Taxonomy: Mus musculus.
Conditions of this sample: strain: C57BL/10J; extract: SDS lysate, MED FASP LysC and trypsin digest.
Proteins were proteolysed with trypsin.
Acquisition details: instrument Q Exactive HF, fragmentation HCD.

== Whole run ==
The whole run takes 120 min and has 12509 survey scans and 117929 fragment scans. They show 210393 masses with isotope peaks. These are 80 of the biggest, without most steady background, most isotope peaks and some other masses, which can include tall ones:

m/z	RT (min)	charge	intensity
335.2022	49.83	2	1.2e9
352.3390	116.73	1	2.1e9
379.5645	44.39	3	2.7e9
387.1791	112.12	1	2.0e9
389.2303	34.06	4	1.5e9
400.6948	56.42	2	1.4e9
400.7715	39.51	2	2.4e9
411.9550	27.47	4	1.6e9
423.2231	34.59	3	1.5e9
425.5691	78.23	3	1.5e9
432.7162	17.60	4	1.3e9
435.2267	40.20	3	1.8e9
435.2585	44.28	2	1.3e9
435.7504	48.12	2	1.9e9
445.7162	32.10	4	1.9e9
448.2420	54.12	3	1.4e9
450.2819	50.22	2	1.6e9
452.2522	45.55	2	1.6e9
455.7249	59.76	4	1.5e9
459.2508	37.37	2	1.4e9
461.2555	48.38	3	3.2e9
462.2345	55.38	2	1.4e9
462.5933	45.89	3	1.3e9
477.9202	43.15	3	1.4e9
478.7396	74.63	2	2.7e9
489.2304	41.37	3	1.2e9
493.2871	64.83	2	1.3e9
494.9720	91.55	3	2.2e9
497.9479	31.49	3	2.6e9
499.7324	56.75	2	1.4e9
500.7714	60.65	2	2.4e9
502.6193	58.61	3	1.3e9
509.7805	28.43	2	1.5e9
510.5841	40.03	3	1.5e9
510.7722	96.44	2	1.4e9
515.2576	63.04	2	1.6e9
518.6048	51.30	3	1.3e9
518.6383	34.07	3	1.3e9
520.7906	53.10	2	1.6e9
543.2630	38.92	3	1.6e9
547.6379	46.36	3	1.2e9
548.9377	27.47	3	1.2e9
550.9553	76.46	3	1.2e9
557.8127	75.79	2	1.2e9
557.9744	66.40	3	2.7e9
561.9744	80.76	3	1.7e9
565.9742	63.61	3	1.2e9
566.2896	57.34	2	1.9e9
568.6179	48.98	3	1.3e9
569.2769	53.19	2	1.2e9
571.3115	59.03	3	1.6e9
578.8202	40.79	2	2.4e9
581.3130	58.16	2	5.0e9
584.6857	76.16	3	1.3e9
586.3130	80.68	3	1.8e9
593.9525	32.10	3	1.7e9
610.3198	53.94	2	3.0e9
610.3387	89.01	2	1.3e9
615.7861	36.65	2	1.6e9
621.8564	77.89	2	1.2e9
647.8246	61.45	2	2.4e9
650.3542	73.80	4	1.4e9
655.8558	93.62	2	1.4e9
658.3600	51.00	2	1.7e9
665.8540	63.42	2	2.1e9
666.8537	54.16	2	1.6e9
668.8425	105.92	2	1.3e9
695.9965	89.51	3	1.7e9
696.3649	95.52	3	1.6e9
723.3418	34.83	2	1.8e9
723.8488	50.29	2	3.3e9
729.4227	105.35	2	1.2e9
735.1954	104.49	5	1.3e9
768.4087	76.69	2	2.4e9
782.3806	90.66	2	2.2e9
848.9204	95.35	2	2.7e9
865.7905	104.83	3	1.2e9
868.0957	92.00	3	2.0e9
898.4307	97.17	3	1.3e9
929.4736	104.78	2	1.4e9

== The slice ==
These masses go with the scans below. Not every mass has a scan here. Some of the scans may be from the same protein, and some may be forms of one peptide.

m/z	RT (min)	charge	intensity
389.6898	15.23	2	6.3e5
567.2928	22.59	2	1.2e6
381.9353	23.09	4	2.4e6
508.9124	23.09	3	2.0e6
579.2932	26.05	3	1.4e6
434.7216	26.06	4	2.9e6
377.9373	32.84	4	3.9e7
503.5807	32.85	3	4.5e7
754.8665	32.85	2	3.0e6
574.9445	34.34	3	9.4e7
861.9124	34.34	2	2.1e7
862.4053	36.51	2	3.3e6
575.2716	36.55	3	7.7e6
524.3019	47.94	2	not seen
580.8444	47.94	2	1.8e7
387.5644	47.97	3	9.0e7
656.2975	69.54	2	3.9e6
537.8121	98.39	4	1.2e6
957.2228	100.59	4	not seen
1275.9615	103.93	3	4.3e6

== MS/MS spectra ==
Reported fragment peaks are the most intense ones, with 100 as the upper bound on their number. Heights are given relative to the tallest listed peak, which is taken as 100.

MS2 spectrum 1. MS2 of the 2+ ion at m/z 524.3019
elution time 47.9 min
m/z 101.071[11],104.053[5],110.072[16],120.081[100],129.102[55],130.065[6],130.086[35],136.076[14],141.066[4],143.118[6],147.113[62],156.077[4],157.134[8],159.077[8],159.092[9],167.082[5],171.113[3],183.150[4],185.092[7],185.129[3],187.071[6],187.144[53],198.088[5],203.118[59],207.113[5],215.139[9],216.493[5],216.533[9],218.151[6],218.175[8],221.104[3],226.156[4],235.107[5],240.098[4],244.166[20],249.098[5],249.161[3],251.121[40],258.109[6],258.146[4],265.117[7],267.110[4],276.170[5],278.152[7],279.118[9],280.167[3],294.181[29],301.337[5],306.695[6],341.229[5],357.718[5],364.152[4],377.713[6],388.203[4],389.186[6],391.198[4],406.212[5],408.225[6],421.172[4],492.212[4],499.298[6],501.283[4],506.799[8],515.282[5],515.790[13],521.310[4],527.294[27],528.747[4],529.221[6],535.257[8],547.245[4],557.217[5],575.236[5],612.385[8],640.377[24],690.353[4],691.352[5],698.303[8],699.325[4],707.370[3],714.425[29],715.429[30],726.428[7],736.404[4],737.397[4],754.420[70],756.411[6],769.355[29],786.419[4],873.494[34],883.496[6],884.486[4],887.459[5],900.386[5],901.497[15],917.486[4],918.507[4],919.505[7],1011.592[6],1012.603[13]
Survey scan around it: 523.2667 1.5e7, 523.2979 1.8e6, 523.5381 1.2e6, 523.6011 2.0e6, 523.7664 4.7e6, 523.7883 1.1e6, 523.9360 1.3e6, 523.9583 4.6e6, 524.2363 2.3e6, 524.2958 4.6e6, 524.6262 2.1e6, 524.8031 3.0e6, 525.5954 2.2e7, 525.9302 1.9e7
Assignment: LARGEINFK (very high)
Assigned peaks: 147.113 -> y1; 294.181 -> y2; 408.225 -> y3; 521.310 -> y4; 707.370 -> y6; 185.129 -> b2; 341.229 -> b3; 527.294 -> b5; 640.377 -> b6; 754.420 -> b7; 377.713 -> b7 2+; 901.497 -> b8; 129.102 -> y1-H2O; 130.086 -> y1-NH3; 276.170 -> y2-H2O; 391.198 -> y3-NH3; 917.486 -> y8-NH3; 736.404 -> b7-H2O; 737.397 -> b7-NH3; 157.134 -> a2; 499.298 -> a5; 612.385 -> a6; 726.428 -> a7; 873.494 -> a8; 515.790 -> parent-NH3 2+; 120.081 -> immonium F

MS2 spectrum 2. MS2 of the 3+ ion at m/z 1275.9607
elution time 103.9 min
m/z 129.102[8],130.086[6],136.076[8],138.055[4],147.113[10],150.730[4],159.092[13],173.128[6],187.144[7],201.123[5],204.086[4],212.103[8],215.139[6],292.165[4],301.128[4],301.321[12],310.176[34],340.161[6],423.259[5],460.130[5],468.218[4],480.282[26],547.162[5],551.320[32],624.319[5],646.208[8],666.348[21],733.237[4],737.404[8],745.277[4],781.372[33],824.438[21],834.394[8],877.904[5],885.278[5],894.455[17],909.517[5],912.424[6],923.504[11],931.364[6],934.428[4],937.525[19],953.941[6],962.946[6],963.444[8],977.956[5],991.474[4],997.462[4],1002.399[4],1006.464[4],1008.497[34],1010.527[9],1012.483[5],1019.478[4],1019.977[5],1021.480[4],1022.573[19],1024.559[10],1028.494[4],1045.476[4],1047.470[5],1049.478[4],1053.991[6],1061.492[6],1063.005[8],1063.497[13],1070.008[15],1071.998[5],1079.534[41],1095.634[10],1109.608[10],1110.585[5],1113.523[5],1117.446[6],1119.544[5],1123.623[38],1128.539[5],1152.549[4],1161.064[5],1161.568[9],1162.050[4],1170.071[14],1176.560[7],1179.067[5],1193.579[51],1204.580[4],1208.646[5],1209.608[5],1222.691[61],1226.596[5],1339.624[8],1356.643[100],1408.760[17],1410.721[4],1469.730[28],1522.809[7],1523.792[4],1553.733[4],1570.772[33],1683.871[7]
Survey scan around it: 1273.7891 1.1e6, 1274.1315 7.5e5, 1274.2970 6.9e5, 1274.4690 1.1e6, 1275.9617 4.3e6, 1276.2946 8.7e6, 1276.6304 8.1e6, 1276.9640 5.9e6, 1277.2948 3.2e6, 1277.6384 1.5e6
Assignment: LSPNQQRISVVWNDDDSSTLTIYNANIDDAGIYK (very high)
Assigned peaks: 147.113 -> y1; 310.176 -> y2; 423.259 -> y3; 480.282 -> y4; 551.320 -> y5; 666.348 -> y6; 781.372 -> y7; 894.455 -> y8; 1008.497 -> y9; 1079.534 -> y10; 1193.579 -> y11; 1356.643 -> y12; 1469.730 -> y13; 1570.772 -> y14; 1683.871 -> y15; 201.123 -> b2; 824.438 -> b7; 937.525 -> b8; 1024.559 -> b9; 1123.623 -> b10; 1222.691 -> b11; 1408.760 -> b12; 1522.809 -> b13; 977.956 -> b17 2+; 1021.480 -> b18 2+; 1071.998 -> b19 2+; 1128.539 -> b20 2+; 1179.067 -> b21 2+; 129.102 -> y1-H2O; 130.086 -> y1-NH3; 292.165 -> y2-H2O; 991.474 -> y9-NH3; 1176.560 -> y11-NH3; 1339.624 -> y12-NH3; 1553.733 -> y14-NH3; 1028.494 -> y19-H2O 2+; 1012.483 -> b18-H2O 2+; 1063.005 -> b19-H2O 2+; 1063.497 -> b19-NH3 2+; 1119.544 -> b20-H2O 2+; 1170.071 -> b21-H2O 2+; 1226.596 -> b22-H2O 2+; 173.128 -> a2; 1095.634 -> a10; 187.144 -> internal-TL-CO; 212.103 -> internal-PN; 215.139 -> internal-TL; 301.128 -> internal-WN; 340.161 -> internal-PNQ; 460.130 -> internal-NDDD; 468.218 -> internal-PNQQ; 624.319 -> internal-PNQQR; 737.404 -> internal-PNQQRI; 136.076 -> immonium Y; 159.092 -> immonium W

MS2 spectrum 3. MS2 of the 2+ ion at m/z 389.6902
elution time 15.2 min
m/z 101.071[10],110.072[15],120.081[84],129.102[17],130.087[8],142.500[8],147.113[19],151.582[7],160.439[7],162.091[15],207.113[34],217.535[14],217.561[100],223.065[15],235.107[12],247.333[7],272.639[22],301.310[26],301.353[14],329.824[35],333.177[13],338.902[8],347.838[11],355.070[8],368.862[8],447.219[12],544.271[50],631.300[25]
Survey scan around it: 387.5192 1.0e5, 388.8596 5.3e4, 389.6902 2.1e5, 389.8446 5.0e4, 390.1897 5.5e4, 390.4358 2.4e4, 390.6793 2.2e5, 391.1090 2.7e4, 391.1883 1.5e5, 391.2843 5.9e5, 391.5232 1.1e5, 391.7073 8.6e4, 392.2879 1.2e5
Assignment: FSPNGEK (very high)
Assigned peaks: 147.113 -> y1; 333.177 -> y3; 447.219 -> y4; 544.271 -> y5; 272.639 -> y5 2+; 631.300 -> y6; 235.107 -> b2; 129.102 -> y1-H2O; 130.087 -> y1-NH3; 207.113 -> a2; 120.081 -> immonium F

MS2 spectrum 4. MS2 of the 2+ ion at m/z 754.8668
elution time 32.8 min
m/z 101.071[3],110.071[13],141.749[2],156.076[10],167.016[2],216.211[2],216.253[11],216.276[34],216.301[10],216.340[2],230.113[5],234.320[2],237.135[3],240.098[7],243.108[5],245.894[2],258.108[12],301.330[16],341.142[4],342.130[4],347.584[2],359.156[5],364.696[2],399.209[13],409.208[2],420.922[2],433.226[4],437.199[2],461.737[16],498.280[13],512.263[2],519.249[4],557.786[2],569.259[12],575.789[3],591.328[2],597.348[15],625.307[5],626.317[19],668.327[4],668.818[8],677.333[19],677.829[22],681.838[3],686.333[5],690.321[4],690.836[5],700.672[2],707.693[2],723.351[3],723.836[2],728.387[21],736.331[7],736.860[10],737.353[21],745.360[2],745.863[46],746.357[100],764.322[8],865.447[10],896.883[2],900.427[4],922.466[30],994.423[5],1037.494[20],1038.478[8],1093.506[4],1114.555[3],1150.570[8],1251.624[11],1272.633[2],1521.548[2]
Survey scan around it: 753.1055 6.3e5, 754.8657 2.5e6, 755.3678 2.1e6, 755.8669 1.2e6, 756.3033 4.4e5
Assignment: QETLDGHMVVRSH (very high)
Assigned peaks: 156.076 -> y1; 243.108 -> y2; 399.209 -> y3; 498.280 -> y4; 597.348 -> y5; 728.387 -> y6; 364.696 -> y6 2+; 865.447 -> y7; 433.226 -> y7 2+; 922.466 -> y8; 461.737 -> y8 2+; 1037.494 -> y9; 519.249 -> y9 2+; 1150.570 -> y10; 575.789 -> y10 2+; 1251.624 -> y11; 626.317 -> y11 2+; 690.836 -> y12 2+; 258.108 -> b2; 359.156 -> b3; 677.333 -> b12 2+; 681.838 -> y12-H2O 2+; 240.098 -> b2-H2O; 341.142 -> b3-H2O; 342.130 -> b3-NH3; 569.259 -> b5-H2O; 764.322 -> b7-NH3; 994.423 -> b9-NH3; 1093.506 -> b10-NH3; 625.307 -> b11-NH3 2+; 668.327 -> b12-H2O 2+; 668.818 -> b12-NH3 2+; 101.071 -> a1; 230.113 -> a2; 745.863 -> parent-H2O 2+; 746.357 -> parent-NH3 2+; 110.071 -> immonium H; 677.829 -> b12 2+ M+1

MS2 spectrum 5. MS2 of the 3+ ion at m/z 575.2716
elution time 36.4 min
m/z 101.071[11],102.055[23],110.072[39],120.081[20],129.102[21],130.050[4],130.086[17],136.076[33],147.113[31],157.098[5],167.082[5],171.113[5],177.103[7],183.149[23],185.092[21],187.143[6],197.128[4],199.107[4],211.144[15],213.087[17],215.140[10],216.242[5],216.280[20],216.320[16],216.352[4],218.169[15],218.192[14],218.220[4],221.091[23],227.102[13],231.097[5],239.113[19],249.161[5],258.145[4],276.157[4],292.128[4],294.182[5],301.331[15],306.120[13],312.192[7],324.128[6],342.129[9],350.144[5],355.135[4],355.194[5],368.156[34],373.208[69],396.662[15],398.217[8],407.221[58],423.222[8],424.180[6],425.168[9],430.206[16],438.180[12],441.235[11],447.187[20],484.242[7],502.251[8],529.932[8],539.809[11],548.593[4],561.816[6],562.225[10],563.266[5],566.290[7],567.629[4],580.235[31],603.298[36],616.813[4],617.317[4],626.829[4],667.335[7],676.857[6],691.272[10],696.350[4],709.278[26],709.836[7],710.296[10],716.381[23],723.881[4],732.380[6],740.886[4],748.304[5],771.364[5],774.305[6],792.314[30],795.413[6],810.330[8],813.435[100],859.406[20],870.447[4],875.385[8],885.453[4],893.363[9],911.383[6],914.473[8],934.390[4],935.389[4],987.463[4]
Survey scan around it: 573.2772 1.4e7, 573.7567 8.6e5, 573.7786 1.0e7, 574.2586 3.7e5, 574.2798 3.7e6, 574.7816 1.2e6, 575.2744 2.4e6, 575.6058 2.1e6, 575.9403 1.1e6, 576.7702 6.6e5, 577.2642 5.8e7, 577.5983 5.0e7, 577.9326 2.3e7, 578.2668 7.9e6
Assignment: HTEPN(deam)ETTPLTEPEK (very high)
Assigned peaks: 147.113 -> y1; 276.157 -> y2; 373.208 -> y3; 502.251 -> y4; 603.298 -> y5; 716.381 -> y6; 813.435 -> y7; 407.221 -> y7 2+; 239.113 -> b2; 368.156 -> b3; 580.235 -> b5; 709.278 -> b6; 810.330 -> b7; 129.102 -> y1-H2O; 130.086 -> y1-NH3; 258.145 -> y2-H2O; 355.194 -> y3-H2O; 484.242 -> y4-H2O; 398.217 -> y7-H2O 2+; 350.144 -> b3-H2O; 562.225 -> b5-H2O; 691.272 -> b6-H2O; 792.314 -> b7-H2O; 396.662 -> b7-H2O 2+; 893.363 -> b8-H2O; 447.187 -> b8-H2O 2+; 171.113 -> internal-TP-CO; 183.149 -> internal-PL-CO; 185.092 -> internal-PN(deam)-CO; 187.143 -> internal-LT-CO; 197.128 -> internal-LT-H2O; 199.107 -> internal-TP; 211.144 -> internal-PL; 213.087 -> internal-PN(deam); 215.140 -> internal-LT; 227.102 -> internal-EP; 231.097 -> internal-TE; 294.182 -> internal-TPL-H2O; 312.192 -> internal-TPL; 342.129 -> internal-EPN(deam); 441.235 -> internal-PLTE; 102.055 -> immonium E; 110.072 -> immonium H

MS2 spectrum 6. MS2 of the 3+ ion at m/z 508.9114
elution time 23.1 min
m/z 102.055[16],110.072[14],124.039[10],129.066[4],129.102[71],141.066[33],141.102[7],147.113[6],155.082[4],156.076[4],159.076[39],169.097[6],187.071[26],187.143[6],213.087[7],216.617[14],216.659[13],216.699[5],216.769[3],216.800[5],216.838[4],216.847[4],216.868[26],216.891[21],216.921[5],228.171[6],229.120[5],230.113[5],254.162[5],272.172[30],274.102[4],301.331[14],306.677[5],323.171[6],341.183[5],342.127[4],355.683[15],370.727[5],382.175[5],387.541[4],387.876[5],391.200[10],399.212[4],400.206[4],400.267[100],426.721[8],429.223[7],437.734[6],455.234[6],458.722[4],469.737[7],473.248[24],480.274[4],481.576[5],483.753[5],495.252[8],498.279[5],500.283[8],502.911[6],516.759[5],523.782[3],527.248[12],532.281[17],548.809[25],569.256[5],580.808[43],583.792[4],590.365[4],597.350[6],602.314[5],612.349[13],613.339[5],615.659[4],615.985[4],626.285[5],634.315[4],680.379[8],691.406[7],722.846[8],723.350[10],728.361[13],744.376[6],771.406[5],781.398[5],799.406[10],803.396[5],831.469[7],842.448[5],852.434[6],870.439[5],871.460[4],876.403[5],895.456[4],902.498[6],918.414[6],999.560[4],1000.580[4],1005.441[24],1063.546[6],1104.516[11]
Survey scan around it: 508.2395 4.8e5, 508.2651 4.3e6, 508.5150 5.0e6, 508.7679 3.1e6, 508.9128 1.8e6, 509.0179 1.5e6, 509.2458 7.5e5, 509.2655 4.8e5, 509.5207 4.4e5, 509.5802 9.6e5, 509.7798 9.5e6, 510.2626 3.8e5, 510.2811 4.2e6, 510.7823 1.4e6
Relative to scan 4, this peptide measures about 15.99 Da heavier. Shared peaks include scan 4's y1, y3, y4 and y5. Moved by the same mass, divided by the ion's charge: that scan's y6 to 744.376, y8 2+ to 469.737, y9 2+ to 527.248, y10 2+ to 583.792, y11 2+ to 634.315.
Assignment: QETLDGHM(ox)VVRSH (high)
Assigned peaks: 156.076 -> y1; 399.212 -> y3; 498.279 -> y4; 597.350 -> y5; 744.376 -> y6; 469.737 -> y8 2+; 527.248 -> y9 2+; 583.792 -> y10 2+; 634.315 -> y11 2+; 480.274 -> y4-H2O; 437.734 -> y8-CH4SO 2+; 495.252 -> y9-CH4SO 2+; 602.314 -> y11-CH4SO 2+; 342.127 -> b3-NH3; 569.256 -> b5-H2O; 626.285 -> b6-H2O; 382.175 -> b7-H2O 2+; 230.113 -> a2; 502.911 -> parent-H2O 3+; 102.055 -> immonium E; 110.072 -> immonium H

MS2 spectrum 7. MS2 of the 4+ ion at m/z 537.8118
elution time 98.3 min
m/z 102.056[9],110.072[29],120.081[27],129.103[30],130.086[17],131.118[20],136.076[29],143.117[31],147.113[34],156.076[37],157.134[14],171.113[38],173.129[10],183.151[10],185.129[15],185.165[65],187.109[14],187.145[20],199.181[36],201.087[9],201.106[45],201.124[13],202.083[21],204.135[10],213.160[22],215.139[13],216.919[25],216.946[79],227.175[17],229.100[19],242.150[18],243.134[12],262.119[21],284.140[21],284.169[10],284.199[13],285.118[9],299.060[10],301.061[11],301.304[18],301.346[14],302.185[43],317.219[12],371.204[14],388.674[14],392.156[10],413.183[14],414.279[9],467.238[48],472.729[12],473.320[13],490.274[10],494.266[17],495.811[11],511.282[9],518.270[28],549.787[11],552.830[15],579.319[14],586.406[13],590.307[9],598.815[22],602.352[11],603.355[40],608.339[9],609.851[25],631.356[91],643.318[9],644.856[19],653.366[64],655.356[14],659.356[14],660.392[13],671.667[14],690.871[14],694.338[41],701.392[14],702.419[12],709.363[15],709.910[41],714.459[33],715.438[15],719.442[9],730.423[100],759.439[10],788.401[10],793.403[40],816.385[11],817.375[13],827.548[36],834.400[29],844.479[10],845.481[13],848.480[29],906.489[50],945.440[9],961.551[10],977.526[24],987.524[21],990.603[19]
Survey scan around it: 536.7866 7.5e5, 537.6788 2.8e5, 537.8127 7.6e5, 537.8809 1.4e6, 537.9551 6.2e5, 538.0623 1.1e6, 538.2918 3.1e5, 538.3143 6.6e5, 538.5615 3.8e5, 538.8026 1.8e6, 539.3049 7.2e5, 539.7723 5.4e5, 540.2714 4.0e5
Assignment: DVRFIVLSNNYLQIRGIK (very high)
Assigned peaks: 147.113 -> y1; 317.219 -> y3; 473.320 -> y4; 586.406 -> y5; 714.459 -> y6; 827.548 -> y7; 414.279 -> y7 2+; 990.603 -> y8; 495.811 -> y8 2+; 552.830 -> y9 2+; 609.851 -> y10 2+; 653.366 -> y11 2+; 709.910 -> y12 2+; 759.439 -> y13 2+; 371.204 -> b3; 518.270 -> b4; 631.356 -> b5; 730.423 -> b6; 129.103 -> y1-H2O; 130.086 -> y1-NH3; 644.856 -> y11-NH3 2+; 701.392 -> y12-NH3 2+; 187.109 -> a2; 490.274 -> a4; 392.156 -> internal-NNY; 120.081 -> immonium F; 136.076 -> immonium Y
Likely also present: VALVDFLDGK [z=2] - 171.113 -> b2; 204.135 -> y2; 284.199 -> b3; 694.338 -> y6; 906.489 -> y8; 977.526 -> y9

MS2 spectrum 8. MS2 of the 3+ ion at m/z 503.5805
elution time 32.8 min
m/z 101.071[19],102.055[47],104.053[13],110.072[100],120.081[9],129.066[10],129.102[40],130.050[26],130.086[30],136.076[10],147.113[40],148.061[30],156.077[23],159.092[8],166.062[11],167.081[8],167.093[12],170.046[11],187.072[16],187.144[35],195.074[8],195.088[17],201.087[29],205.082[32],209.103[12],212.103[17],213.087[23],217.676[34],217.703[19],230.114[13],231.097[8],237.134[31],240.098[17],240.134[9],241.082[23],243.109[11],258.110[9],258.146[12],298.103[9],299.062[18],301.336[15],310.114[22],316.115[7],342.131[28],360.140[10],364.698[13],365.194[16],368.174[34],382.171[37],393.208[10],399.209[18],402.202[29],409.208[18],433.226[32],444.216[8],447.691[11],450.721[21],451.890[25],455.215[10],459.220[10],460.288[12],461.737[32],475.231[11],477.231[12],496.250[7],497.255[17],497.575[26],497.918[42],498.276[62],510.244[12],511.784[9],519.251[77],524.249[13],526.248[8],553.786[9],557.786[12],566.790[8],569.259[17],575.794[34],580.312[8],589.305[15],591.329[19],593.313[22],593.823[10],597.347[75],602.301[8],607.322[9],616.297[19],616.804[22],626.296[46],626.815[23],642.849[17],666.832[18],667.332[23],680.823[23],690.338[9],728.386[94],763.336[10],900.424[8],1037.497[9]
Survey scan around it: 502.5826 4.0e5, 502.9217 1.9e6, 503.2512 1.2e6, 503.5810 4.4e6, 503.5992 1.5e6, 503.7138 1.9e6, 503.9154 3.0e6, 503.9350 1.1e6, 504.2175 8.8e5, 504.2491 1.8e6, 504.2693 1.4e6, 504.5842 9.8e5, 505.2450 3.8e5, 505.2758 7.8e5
The same neutral mass as scan 4, at another charge and at about the same time. Recurring here: scan 4's y5, y6, y6 2+, y7 2+, y8 2+, y9, y9 2+ and y10 2+.
Assignment: QETLDGHMVVRSH (very high)
Assigned peaks: 156.077 -> y1; 243.109 -> y2; 399.209 -> y3; 498.276 -> y4; 597.347 -> y5; 728.386 -> y6; 364.698 -> y6 2+; 433.226 -> y7 2+; 461.737 -> y8 2+; 1037.497 -> y9; 519.251 -> y9 2+; 575.794 -> y10 2+; 258.110 -> b2; 510.244 -> y9-H2O 2+; 566.790 -> y10-H2O 2+; 240.098 -> b2-H2O; 241.082 -> b2-NH3; 342.131 -> b3-NH3; 455.215 -> b4-NH3; 569.259 -> b5-H2O; 763.336 -> b7-H2O; 382.171 -> b7-H2O 2+; 447.691 -> b8-H2O 2+; 101.071 -> a1; 230.114 -> a2; 497.575 -> parent-H2O 3+; 310.114 -> internal-DGH; 368.174 -> internal-HMV; 102.055 -> immonium E; 104.053 -> immonium M; 110.072 -> immonium H

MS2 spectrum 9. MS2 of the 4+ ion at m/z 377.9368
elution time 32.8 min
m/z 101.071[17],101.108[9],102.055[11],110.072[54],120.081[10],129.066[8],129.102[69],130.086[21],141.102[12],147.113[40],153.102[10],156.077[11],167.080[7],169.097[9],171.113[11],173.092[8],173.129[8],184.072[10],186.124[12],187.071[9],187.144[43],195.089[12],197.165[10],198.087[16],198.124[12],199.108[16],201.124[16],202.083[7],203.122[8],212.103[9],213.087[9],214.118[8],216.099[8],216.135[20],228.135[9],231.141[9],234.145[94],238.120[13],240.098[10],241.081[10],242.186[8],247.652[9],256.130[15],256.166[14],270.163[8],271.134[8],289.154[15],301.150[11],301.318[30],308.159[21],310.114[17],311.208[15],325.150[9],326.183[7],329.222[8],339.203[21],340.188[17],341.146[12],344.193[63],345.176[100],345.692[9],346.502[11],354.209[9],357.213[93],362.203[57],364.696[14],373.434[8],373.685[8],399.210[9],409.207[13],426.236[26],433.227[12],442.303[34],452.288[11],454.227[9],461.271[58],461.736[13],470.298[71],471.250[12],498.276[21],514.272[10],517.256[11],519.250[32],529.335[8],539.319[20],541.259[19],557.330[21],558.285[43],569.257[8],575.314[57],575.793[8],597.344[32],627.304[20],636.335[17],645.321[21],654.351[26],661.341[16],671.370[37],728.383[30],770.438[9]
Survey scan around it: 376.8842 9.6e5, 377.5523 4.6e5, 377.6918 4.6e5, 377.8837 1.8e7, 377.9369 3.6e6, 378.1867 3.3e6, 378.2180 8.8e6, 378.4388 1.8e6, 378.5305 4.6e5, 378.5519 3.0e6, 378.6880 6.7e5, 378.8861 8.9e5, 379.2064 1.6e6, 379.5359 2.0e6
The same neutral mass as scan 4, at another charge and at about the same time. Shared peaks include scan 4's y4, y5, y6, y6 2+, y7 2+, y8 2+, y9 2+ and y10 2+.
Assignment: QETLDGHMVVRSH (very high)
Assigned peaks: 156.077 -> y1; 399.210 -> y3; 498.276 -> y4; 597.344 -> y5; 728.383 -> y6; 364.696 -> y6 2+; 433.227 -> y7 2+; 289.154 -> y7 3+; 461.736 -> y8 2+; 308.159 -> y8 3+; 519.250 -> y9 2+; 346.502 -> y9 3+; 575.793 -> y10 2+; 240.098 -> b2-H2O; 241.081 -> b2-NH3; 341.146 -> b3-H2O; 454.227 -> b4-H2O; 569.257 -> b5-H2O; 101.071 -> a1; 373.434 -> parent-H2O 4+; 373.685 -> parent-NH3 4+; 102.055 -> immonium E; 110.072 -> immonium H

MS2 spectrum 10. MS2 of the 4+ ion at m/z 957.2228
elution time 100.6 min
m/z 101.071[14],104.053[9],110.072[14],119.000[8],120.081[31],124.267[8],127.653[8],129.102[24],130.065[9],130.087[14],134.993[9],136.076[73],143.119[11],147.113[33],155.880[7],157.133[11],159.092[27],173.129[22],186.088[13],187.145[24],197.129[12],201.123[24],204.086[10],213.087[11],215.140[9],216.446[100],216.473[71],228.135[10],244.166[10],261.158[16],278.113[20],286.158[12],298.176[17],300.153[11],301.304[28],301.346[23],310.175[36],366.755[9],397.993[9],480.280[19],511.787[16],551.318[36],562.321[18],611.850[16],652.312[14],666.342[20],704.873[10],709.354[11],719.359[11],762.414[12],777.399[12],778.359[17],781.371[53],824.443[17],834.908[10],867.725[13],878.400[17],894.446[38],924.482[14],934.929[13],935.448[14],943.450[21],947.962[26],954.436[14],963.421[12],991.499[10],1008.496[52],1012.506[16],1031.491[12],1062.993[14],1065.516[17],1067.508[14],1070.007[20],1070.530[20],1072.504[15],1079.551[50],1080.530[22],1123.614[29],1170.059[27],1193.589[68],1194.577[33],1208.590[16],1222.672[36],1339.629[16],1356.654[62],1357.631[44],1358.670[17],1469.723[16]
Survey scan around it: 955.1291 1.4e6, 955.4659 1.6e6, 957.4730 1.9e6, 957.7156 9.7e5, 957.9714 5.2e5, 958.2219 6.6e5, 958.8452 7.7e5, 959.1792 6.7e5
Same neutral mass as scan 2, at another charge, but 3 min earlier. The peaks in common include scan 2's y6, y7, y8, y9, y10, y11, y12 and y13.
Assignment: LSPNQQRISVVWNDDDSSTLTIYNANIDDAGIYK (very high)
Assigned peaks: 147.113 -> y1; 310.175 -> y2; 480.280 -> y4; 551.318 -> y5; 666.342 -> y6; 781.371 -> y7; 894.446 -> y8; 1008.496 -> y9; 1079.551 -> y10; 1193.589 -> y11; 1356.654 -> y12; 1469.723 -> y13; 201.123 -> b2; 298.176 -> b3; 824.443 -> b7; 1123.614 -> b10; 562.321 -> b10 2+; 1222.672 -> b11; 611.850 -> b11 2+; 129.102 -> y1-H2O; 130.087 -> y1-NH3; 1339.629 -> y12-NH3; 1062.993 -> b19-H2O 2+; 1170.059 -> b21-H2O 2+; 173.129 -> a2; 186.088 -> internal-NA; 187.145 -> internal-TL-CO; 197.129 -> internal-TL-H2O; 215.140 -> internal-TL; 228.135 -> internal-NI; 278.113 -> internal-YN; 101.071 -> immonium Q; 136.076 -> immonium Y; 159.092 -> immonium W

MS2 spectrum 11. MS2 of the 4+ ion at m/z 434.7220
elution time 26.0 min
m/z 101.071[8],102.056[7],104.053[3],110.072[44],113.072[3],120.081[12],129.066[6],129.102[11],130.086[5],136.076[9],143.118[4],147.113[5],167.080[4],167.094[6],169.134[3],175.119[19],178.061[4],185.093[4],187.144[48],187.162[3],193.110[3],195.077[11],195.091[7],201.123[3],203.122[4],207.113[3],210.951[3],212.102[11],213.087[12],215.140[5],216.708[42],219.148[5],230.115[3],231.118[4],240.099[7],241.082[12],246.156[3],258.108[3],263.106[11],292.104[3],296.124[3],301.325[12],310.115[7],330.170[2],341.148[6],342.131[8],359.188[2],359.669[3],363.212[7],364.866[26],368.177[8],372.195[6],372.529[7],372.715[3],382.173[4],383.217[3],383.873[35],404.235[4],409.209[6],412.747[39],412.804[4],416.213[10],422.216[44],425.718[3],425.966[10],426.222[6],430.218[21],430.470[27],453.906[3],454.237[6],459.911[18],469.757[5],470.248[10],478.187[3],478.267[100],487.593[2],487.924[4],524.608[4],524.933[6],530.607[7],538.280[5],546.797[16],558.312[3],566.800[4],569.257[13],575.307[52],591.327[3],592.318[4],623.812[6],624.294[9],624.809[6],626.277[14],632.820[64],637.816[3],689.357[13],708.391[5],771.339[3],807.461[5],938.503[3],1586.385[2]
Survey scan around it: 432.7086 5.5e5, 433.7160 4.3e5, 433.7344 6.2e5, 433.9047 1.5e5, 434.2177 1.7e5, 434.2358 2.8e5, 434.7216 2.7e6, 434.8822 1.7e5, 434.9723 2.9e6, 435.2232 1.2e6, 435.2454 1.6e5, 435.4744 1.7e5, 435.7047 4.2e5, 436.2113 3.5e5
Relative to scan 8, this peptide measures about 227.14 Da heavier. The peaks in common include scan 8's b2. Shifted by that mass, divided by the ion's charge: that scan's y1 to 383.217 (y3 here), y2 to 470.248 (y4 here), y6 2+ to 478.267 (y8 2+ here), y7 2+ to 546.797 (y9 2+ here), y8 2+ to 575.307 (y10 2+ here).
Assignment: QETLDGHMVVRSHAR (very high)
Assigned peaks: 175.119 -> y1; 246.156 -> y2; 383.217 -> y3; 470.248 -> y4; 363.212 -> y6 2+; 412.747 -> y7 2+; 478.267 -> y8 2+; 546.797 -> y9 2+; 364.866 -> y9 3+; 575.307 -> y10 2+; 383.873 -> y10 3+; 632.820 -> y11 2+; 422.216 -> y11 3+; 689.357 -> y12 2+; 459.911 -> y12 3+; 258.108 -> b2; 708.391 -> y6-NH3; 807.461 -> y7-NH3; 404.235 -> y7-NH3 2+; 938.503 -> y8-NH3; 469.757 -> y8-NH3 2+; 538.280 -> y9-NH3 2+; 623.812 -> y11-H2O 2+; 240.099 -> b2-H2O; 241.082 -> b2-NH3; 341.148 -> b3-H2O; 342.131 -> b3-NH3; 569.257 -> b5-H2O; 626.277 -> b6-H2O; 382.173 -> b7-H2O 2+; 624.809 -> b11-H2O 2+; 101.071 -> a1; 230.115 -> a2; 430.218 -> parent-H2O 4+; 430.470 -> parent-NH3 4+; 187.144 -> internal-TL-CO; 203.122 -> internal-MV-CO; 215.140 -> internal-TL; 231.118 -> internal-MV; 310.115 -> internal-DGH; 368.177 -> internal-HMV; 102.056 -> immonium E; 104.053 -> immonium M; 110.072 -> immonium H

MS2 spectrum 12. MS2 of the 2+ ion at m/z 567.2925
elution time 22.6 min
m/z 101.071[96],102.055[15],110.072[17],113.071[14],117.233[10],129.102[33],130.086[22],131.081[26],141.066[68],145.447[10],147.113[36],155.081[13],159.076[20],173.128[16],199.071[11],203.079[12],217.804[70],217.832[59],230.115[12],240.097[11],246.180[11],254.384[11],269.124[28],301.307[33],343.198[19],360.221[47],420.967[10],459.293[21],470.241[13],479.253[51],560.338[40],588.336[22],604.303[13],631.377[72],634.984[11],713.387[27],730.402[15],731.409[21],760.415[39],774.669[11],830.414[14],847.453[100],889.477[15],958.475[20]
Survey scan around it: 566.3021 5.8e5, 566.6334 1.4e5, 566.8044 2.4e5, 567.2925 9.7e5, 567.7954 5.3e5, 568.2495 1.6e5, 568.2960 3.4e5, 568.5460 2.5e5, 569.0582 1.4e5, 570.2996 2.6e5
Assignment: GTQSEATVNVK (very high)
Assigned peaks: 147.113 -> y1; 246.180 -> y2; 360.221 -> y3; 459.293 -> y4; 560.338 -> y5; 631.377 -> y6; 760.415 -> y7; 847.453 -> y8; 159.076 -> b2; 129.102 -> y1-H2O; 130.086 -> y1-NH3; 343.198 -> y3-NH3; 958.475 -> y9-NH3; 479.253 -> y9-H2O 2+; 141.066 -> b2-H2O; 269.124 -> b3-H2O; 131.081 -> a2; 230.115 -> internal-TQ; 101.071 -> immonium Q; 102.055 -> immonium E

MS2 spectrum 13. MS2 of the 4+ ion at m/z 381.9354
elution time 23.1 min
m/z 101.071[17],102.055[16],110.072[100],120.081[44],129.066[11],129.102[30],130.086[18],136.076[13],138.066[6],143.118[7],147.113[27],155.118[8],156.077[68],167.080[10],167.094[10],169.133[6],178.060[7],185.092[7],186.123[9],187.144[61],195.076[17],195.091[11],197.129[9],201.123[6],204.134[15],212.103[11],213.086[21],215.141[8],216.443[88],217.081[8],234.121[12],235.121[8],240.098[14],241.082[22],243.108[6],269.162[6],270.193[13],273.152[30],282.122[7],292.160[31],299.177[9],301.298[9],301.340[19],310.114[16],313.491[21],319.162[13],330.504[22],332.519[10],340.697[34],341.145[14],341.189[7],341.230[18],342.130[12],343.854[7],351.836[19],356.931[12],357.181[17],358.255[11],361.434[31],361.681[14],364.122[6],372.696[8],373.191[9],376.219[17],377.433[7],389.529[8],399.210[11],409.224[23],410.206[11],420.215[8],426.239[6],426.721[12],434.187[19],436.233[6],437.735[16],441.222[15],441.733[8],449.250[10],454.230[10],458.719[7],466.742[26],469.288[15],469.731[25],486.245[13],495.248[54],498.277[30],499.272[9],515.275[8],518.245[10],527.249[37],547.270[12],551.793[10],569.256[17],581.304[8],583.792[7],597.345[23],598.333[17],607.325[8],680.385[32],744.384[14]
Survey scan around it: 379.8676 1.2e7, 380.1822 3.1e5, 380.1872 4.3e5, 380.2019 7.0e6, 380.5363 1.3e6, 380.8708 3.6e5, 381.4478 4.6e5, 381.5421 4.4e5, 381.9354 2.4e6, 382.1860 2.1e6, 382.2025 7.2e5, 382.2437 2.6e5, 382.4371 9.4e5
Same neutral mass as scan 6, at another charge and at about the same time. The peaks in common include that scan's y1, y3, y4, y5, y6, y8 2+, y9 2+ and y10 2+.
Assignment: QETLDGHM(ox)VVRSH (very high)
Assigned peaks: 156.077 -> y1; 243.108 -> y2; 399.210 -> y3; 498.277 -> y4; 597.345 -> y5; 299.177 -> y5 2+; 744.384 -> y6; 372.696 -> y6 2+; 441.222 -> y7 2+; 469.731 -> y8 2+; 313.491 -> y8 3+; 527.249 -> y9 2+; 351.836 -> y9 3+; 583.792 -> y10 2+; 389.529 -> y10 3+; 138.066 -> y1-H2O; 680.385 -> y6-CH4SO; 340.697 -> y6-CH4SO 2+; 409.224 -> y7-CH4SO 2+; 437.735 -> y8-CH4SO 2+; 495.248 -> y9-CH4SO 2+; 518.245 -> y9-H2O 2+; 551.793 -> y10-CH4SO 2+; 240.098 -> b2-H2O; 241.082 -> b2-NH3; 341.145 -> b3-H2O; 342.130 -> b3-NH3; 454.230 -> b4-H2O; 569.256 -> b5-H2O; 101.071 -> a1; 377.433 -> parent-H2O 4+; 310.114 -> internal-DGH; 102.055 -> immonium E; 110.072 -> immonium H

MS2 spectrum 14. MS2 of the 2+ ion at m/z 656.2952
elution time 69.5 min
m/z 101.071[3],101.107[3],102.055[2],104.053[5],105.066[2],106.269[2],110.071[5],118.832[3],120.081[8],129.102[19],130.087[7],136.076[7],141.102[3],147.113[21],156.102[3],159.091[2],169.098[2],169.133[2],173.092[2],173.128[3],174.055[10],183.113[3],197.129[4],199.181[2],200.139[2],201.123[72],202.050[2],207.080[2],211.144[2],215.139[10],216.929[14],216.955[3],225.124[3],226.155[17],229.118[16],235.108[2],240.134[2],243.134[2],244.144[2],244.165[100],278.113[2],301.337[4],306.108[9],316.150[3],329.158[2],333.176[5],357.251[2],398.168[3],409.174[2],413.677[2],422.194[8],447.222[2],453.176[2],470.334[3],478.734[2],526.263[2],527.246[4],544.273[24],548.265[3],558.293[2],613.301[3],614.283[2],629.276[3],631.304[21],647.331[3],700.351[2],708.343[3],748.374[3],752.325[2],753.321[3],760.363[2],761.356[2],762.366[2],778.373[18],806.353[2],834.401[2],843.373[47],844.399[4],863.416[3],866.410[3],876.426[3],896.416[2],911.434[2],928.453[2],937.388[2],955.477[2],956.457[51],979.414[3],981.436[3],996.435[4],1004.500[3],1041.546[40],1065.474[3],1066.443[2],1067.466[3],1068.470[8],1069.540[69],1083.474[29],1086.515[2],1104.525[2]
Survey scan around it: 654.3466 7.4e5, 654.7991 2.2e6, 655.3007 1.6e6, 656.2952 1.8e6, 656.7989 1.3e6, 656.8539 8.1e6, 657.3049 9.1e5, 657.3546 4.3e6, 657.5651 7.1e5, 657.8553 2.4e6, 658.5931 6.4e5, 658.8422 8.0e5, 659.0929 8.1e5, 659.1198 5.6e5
Compared with scan 3, the neutral mass is about 533.21 Da heavier. Recurring here: that scan's y1, y3, y4, y5 and y6.
Assignment: DISW(diox)FSPNGEK (high)
Assigned peaks: 147.113 -> y1; 333.176 -> y3; 447.222 -> y4; 544.273 -> y5; 631.304 -> y6; 778.373 -> y7; 996.435 -> y8; 1083.474 -> y9; 229.118 -> b2; 316.150 -> b3; 979.414 -> b8; 129.102 -> y1-H2O; 130.087 -> y1-NH3; 526.263 -> y5-H2O; 527.246 -> y5-NH3; 614.283 -> y6-NH3; 760.363 -> y7-H2O; 1066.443 -> y9-NH3; 201.123 -> a2; 398.168 -> internal-PNGE; 453.176 -> internal-SW(diox)F; 101.107 -> immonium K; 102.055 -> immonium E; 120.081 -> immonium F; 159.091 -> immonium W

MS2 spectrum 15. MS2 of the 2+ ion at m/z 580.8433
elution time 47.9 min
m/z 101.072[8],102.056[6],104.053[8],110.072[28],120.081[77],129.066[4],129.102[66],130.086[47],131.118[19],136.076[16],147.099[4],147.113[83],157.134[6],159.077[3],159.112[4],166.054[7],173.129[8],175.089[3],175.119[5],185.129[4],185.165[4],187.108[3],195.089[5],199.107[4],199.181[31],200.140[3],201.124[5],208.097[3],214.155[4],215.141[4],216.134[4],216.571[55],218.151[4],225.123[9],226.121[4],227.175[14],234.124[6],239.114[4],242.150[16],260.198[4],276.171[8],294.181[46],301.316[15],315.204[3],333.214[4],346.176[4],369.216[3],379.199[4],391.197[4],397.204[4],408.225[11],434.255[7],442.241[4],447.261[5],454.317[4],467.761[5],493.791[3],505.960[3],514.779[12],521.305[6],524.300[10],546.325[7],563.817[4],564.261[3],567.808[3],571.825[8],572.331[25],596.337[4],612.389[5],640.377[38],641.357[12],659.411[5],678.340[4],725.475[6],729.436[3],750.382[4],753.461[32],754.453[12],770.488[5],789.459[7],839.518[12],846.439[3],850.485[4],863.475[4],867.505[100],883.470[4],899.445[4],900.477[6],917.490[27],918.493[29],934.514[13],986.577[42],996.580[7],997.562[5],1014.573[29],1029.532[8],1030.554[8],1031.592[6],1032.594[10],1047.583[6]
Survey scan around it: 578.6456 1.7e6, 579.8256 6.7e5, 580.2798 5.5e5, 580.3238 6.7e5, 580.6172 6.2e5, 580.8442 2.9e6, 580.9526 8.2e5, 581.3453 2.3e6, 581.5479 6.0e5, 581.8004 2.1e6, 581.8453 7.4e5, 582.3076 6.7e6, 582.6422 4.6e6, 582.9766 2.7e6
Against scan 1, the neutral mass is about 113.08 Da heavier. The peaks in common include scan 1's y1, y2, y3 and y4. Moved by the same mass, divided by the ion's charge: scan 1's b3 to 454.317 (b4 here), b5 to 640.377 (b6 here), b6 to 753.461 (b7 here), b7 to 867.505 (b8 here), b7 2+ to 434.255 (b8 2+ here).
Assignment: ILARGEINFK (very high)
Assigned peaks: 147.113 -> y1; 294.181 -> y2; 408.225 -> y3; 521.305 -> y4; 863.475 -> y7; 934.514 -> y8; 467.761 -> y8 2+; 524.300 -> y9 2+; 227.175 -> b2; 454.317 -> b4; 640.377 -> b6; 753.461 -> b7; 867.505 -> b8; 434.255 -> b8 2+; 1014.573 -> b9; 129.102 -> y1-H2O; 130.086 -> y1-NH3; 276.171 -> y2-H2O; 391.197 -> y3-NH3; 846.439 -> y7-NH3; 917.490 -> y8-NH3; 850.485 -> b8-NH3; 199.181 -> a2; 986.577 -> a9; 572.331 -> parent-NH3 2+; 157.134 -> internal-LA-CO; 185.129 -> internal-LA; 102.056 -> immonium E; 120.081 -> immonium F; 918.493 -> y8-NH3 M+1

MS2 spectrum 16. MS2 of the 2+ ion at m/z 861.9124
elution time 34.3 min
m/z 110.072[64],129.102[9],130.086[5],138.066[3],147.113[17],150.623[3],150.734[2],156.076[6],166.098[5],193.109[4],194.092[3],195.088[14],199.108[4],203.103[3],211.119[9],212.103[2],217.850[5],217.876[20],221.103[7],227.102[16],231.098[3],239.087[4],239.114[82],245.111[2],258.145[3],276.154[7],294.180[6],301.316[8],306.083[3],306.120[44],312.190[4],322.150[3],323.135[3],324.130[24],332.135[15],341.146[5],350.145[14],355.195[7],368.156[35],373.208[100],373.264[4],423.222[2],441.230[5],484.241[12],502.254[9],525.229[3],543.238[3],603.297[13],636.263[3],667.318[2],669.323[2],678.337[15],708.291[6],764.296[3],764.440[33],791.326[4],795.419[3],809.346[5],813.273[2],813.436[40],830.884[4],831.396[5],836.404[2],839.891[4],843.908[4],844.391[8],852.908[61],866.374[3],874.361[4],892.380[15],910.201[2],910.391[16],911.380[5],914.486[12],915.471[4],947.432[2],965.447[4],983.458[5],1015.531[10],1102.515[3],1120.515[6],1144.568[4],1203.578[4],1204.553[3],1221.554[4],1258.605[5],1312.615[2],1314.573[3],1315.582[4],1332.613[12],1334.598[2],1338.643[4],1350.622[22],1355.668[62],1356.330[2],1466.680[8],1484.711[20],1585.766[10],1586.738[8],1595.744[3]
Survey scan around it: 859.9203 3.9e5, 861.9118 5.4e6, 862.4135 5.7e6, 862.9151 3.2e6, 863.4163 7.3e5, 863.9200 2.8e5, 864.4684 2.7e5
Against scan 5, this peptide measures about 0.98 Da lighter. Recurring here: that scan's b2, b3, y1, y2, y3, y4, y5 and y7. Shifted by that mass: that scan's b6 to 708.291, b7 to 809.346.
Assignment: HTEPNETTPLTEPEK (very high)
Assigned peaks: 147.113 -> y1; 276.154 -> y2; 373.208 -> y3; 502.254 -> y4; 603.297 -> y5; 813.436 -> y7; 914.486 -> y8; 1015.531 -> y9; 1144.568 -> y10; 1258.605 -> y11; 1355.668 -> y12; 678.337 -> y12 2+; 1484.711 -> y13; 1585.766 -> y14; 239.114 -> b2; 368.156 -> b3; 708.291 -> b6; 809.346 -> b7; 910.391 -> b8; 1120.515 -> b10; 1221.554 -> b11; 1350.622 -> b12; 129.102 -> y1-H2O; 130.086 -> y1-NH3; 258.145 -> y2-H2O; 355.195 -> y3-H2O; 484.241 -> y4-H2O; 795.419 -> y7-H2O; 1338.643 -> y12-NH3; 669.323 -> y12-H2O 2+; 1466.680 -> y13-H2O; 221.103 -> b2-H2O; 350.145 -> b3-H2O; 791.326 -> b7-H2O; 892.380 -> b8-H2O; 1102.515 -> b10-H2O; 1203.578 -> b11-H2O; 1204.553 -> b11-NH3; 1332.613 -> b12-H2O; 211.119 -> a2; 852.908 -> parent-H2O 2+; 199.108 -> internal-TP; 203.103 -> internal-TT; 212.103 -> internal-PN; 227.102 -> internal-EP; 231.098 -> internal-TE; 294.180 -> internal-TPL-H2O; 312.190 -> internal-TPL; 323.135 -> internal-EPN-H2O; 341.146 -> internal-EPN; 543.238 -> internal-PNETT; 110.072 -> immonium H

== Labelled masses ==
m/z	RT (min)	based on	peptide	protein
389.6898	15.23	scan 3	FSPNGEK	Ncam1
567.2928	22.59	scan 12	GTQSEATVNVK	Ncam1
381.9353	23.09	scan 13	QETLDGHM(ox)VVRSH	a variant or close relative of Ncam1
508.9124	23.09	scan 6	QETLDGHM(ox)VVRSH	a variant or close relative of Ncam1
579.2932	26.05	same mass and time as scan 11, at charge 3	QETLDGHMVVRSHAR	a variant or close relative of Ncam1
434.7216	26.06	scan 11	QETLDGHMVVRSHAR	a variant or close relative of Ncam1
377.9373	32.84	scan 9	QETLDGHMVVRSH	a variant or close relative of Ncam1
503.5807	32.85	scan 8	QETLDGHMVVRSH	a variant or close relative of Ncam1
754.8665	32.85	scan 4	QETLDGHMVVRSH	a variant or close relative of Ncam1
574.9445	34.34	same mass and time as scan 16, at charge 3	HTEPNETTPLTEPEK	a variant or close relative of Ncam1
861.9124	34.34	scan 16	HTEPNETTPLTEPEK	a variant or close relative of Ncam1
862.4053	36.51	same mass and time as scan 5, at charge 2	HTEPN(deam)ETTPLTEPEK	a variant or close relative of Ncam1
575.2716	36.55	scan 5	HTEPN(deam)ETTPLTEPEK	a variant or close relative of Ncam1
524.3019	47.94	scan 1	LARGEINFK	Ncam1
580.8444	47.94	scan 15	ILARGEINFK	Ncam1
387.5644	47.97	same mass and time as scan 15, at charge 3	ILARGEINFK	Ncam1
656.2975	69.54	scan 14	DISW(diox)FSPNGEK	Ncam1
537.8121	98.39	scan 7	DVRFIVLSNNYLQIRGIK	Ncam1
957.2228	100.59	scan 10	LSPNQQRISVVWNDDDSSTLTIYNANIDDAGIYK	Ncam1
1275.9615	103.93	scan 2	LSPNQQRISVVWNDDDSSTLTIYNANIDDAGIYK	Ncam1

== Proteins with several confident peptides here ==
- Scans 1, 2, 3, 4, 5, 6, 7, 8, 9, 10, 11, 12, 13, 14, 15 and 16: 10 peptides of Neural cell adhesion molecule 1 (Ncam1, P13595) or of its close relatives.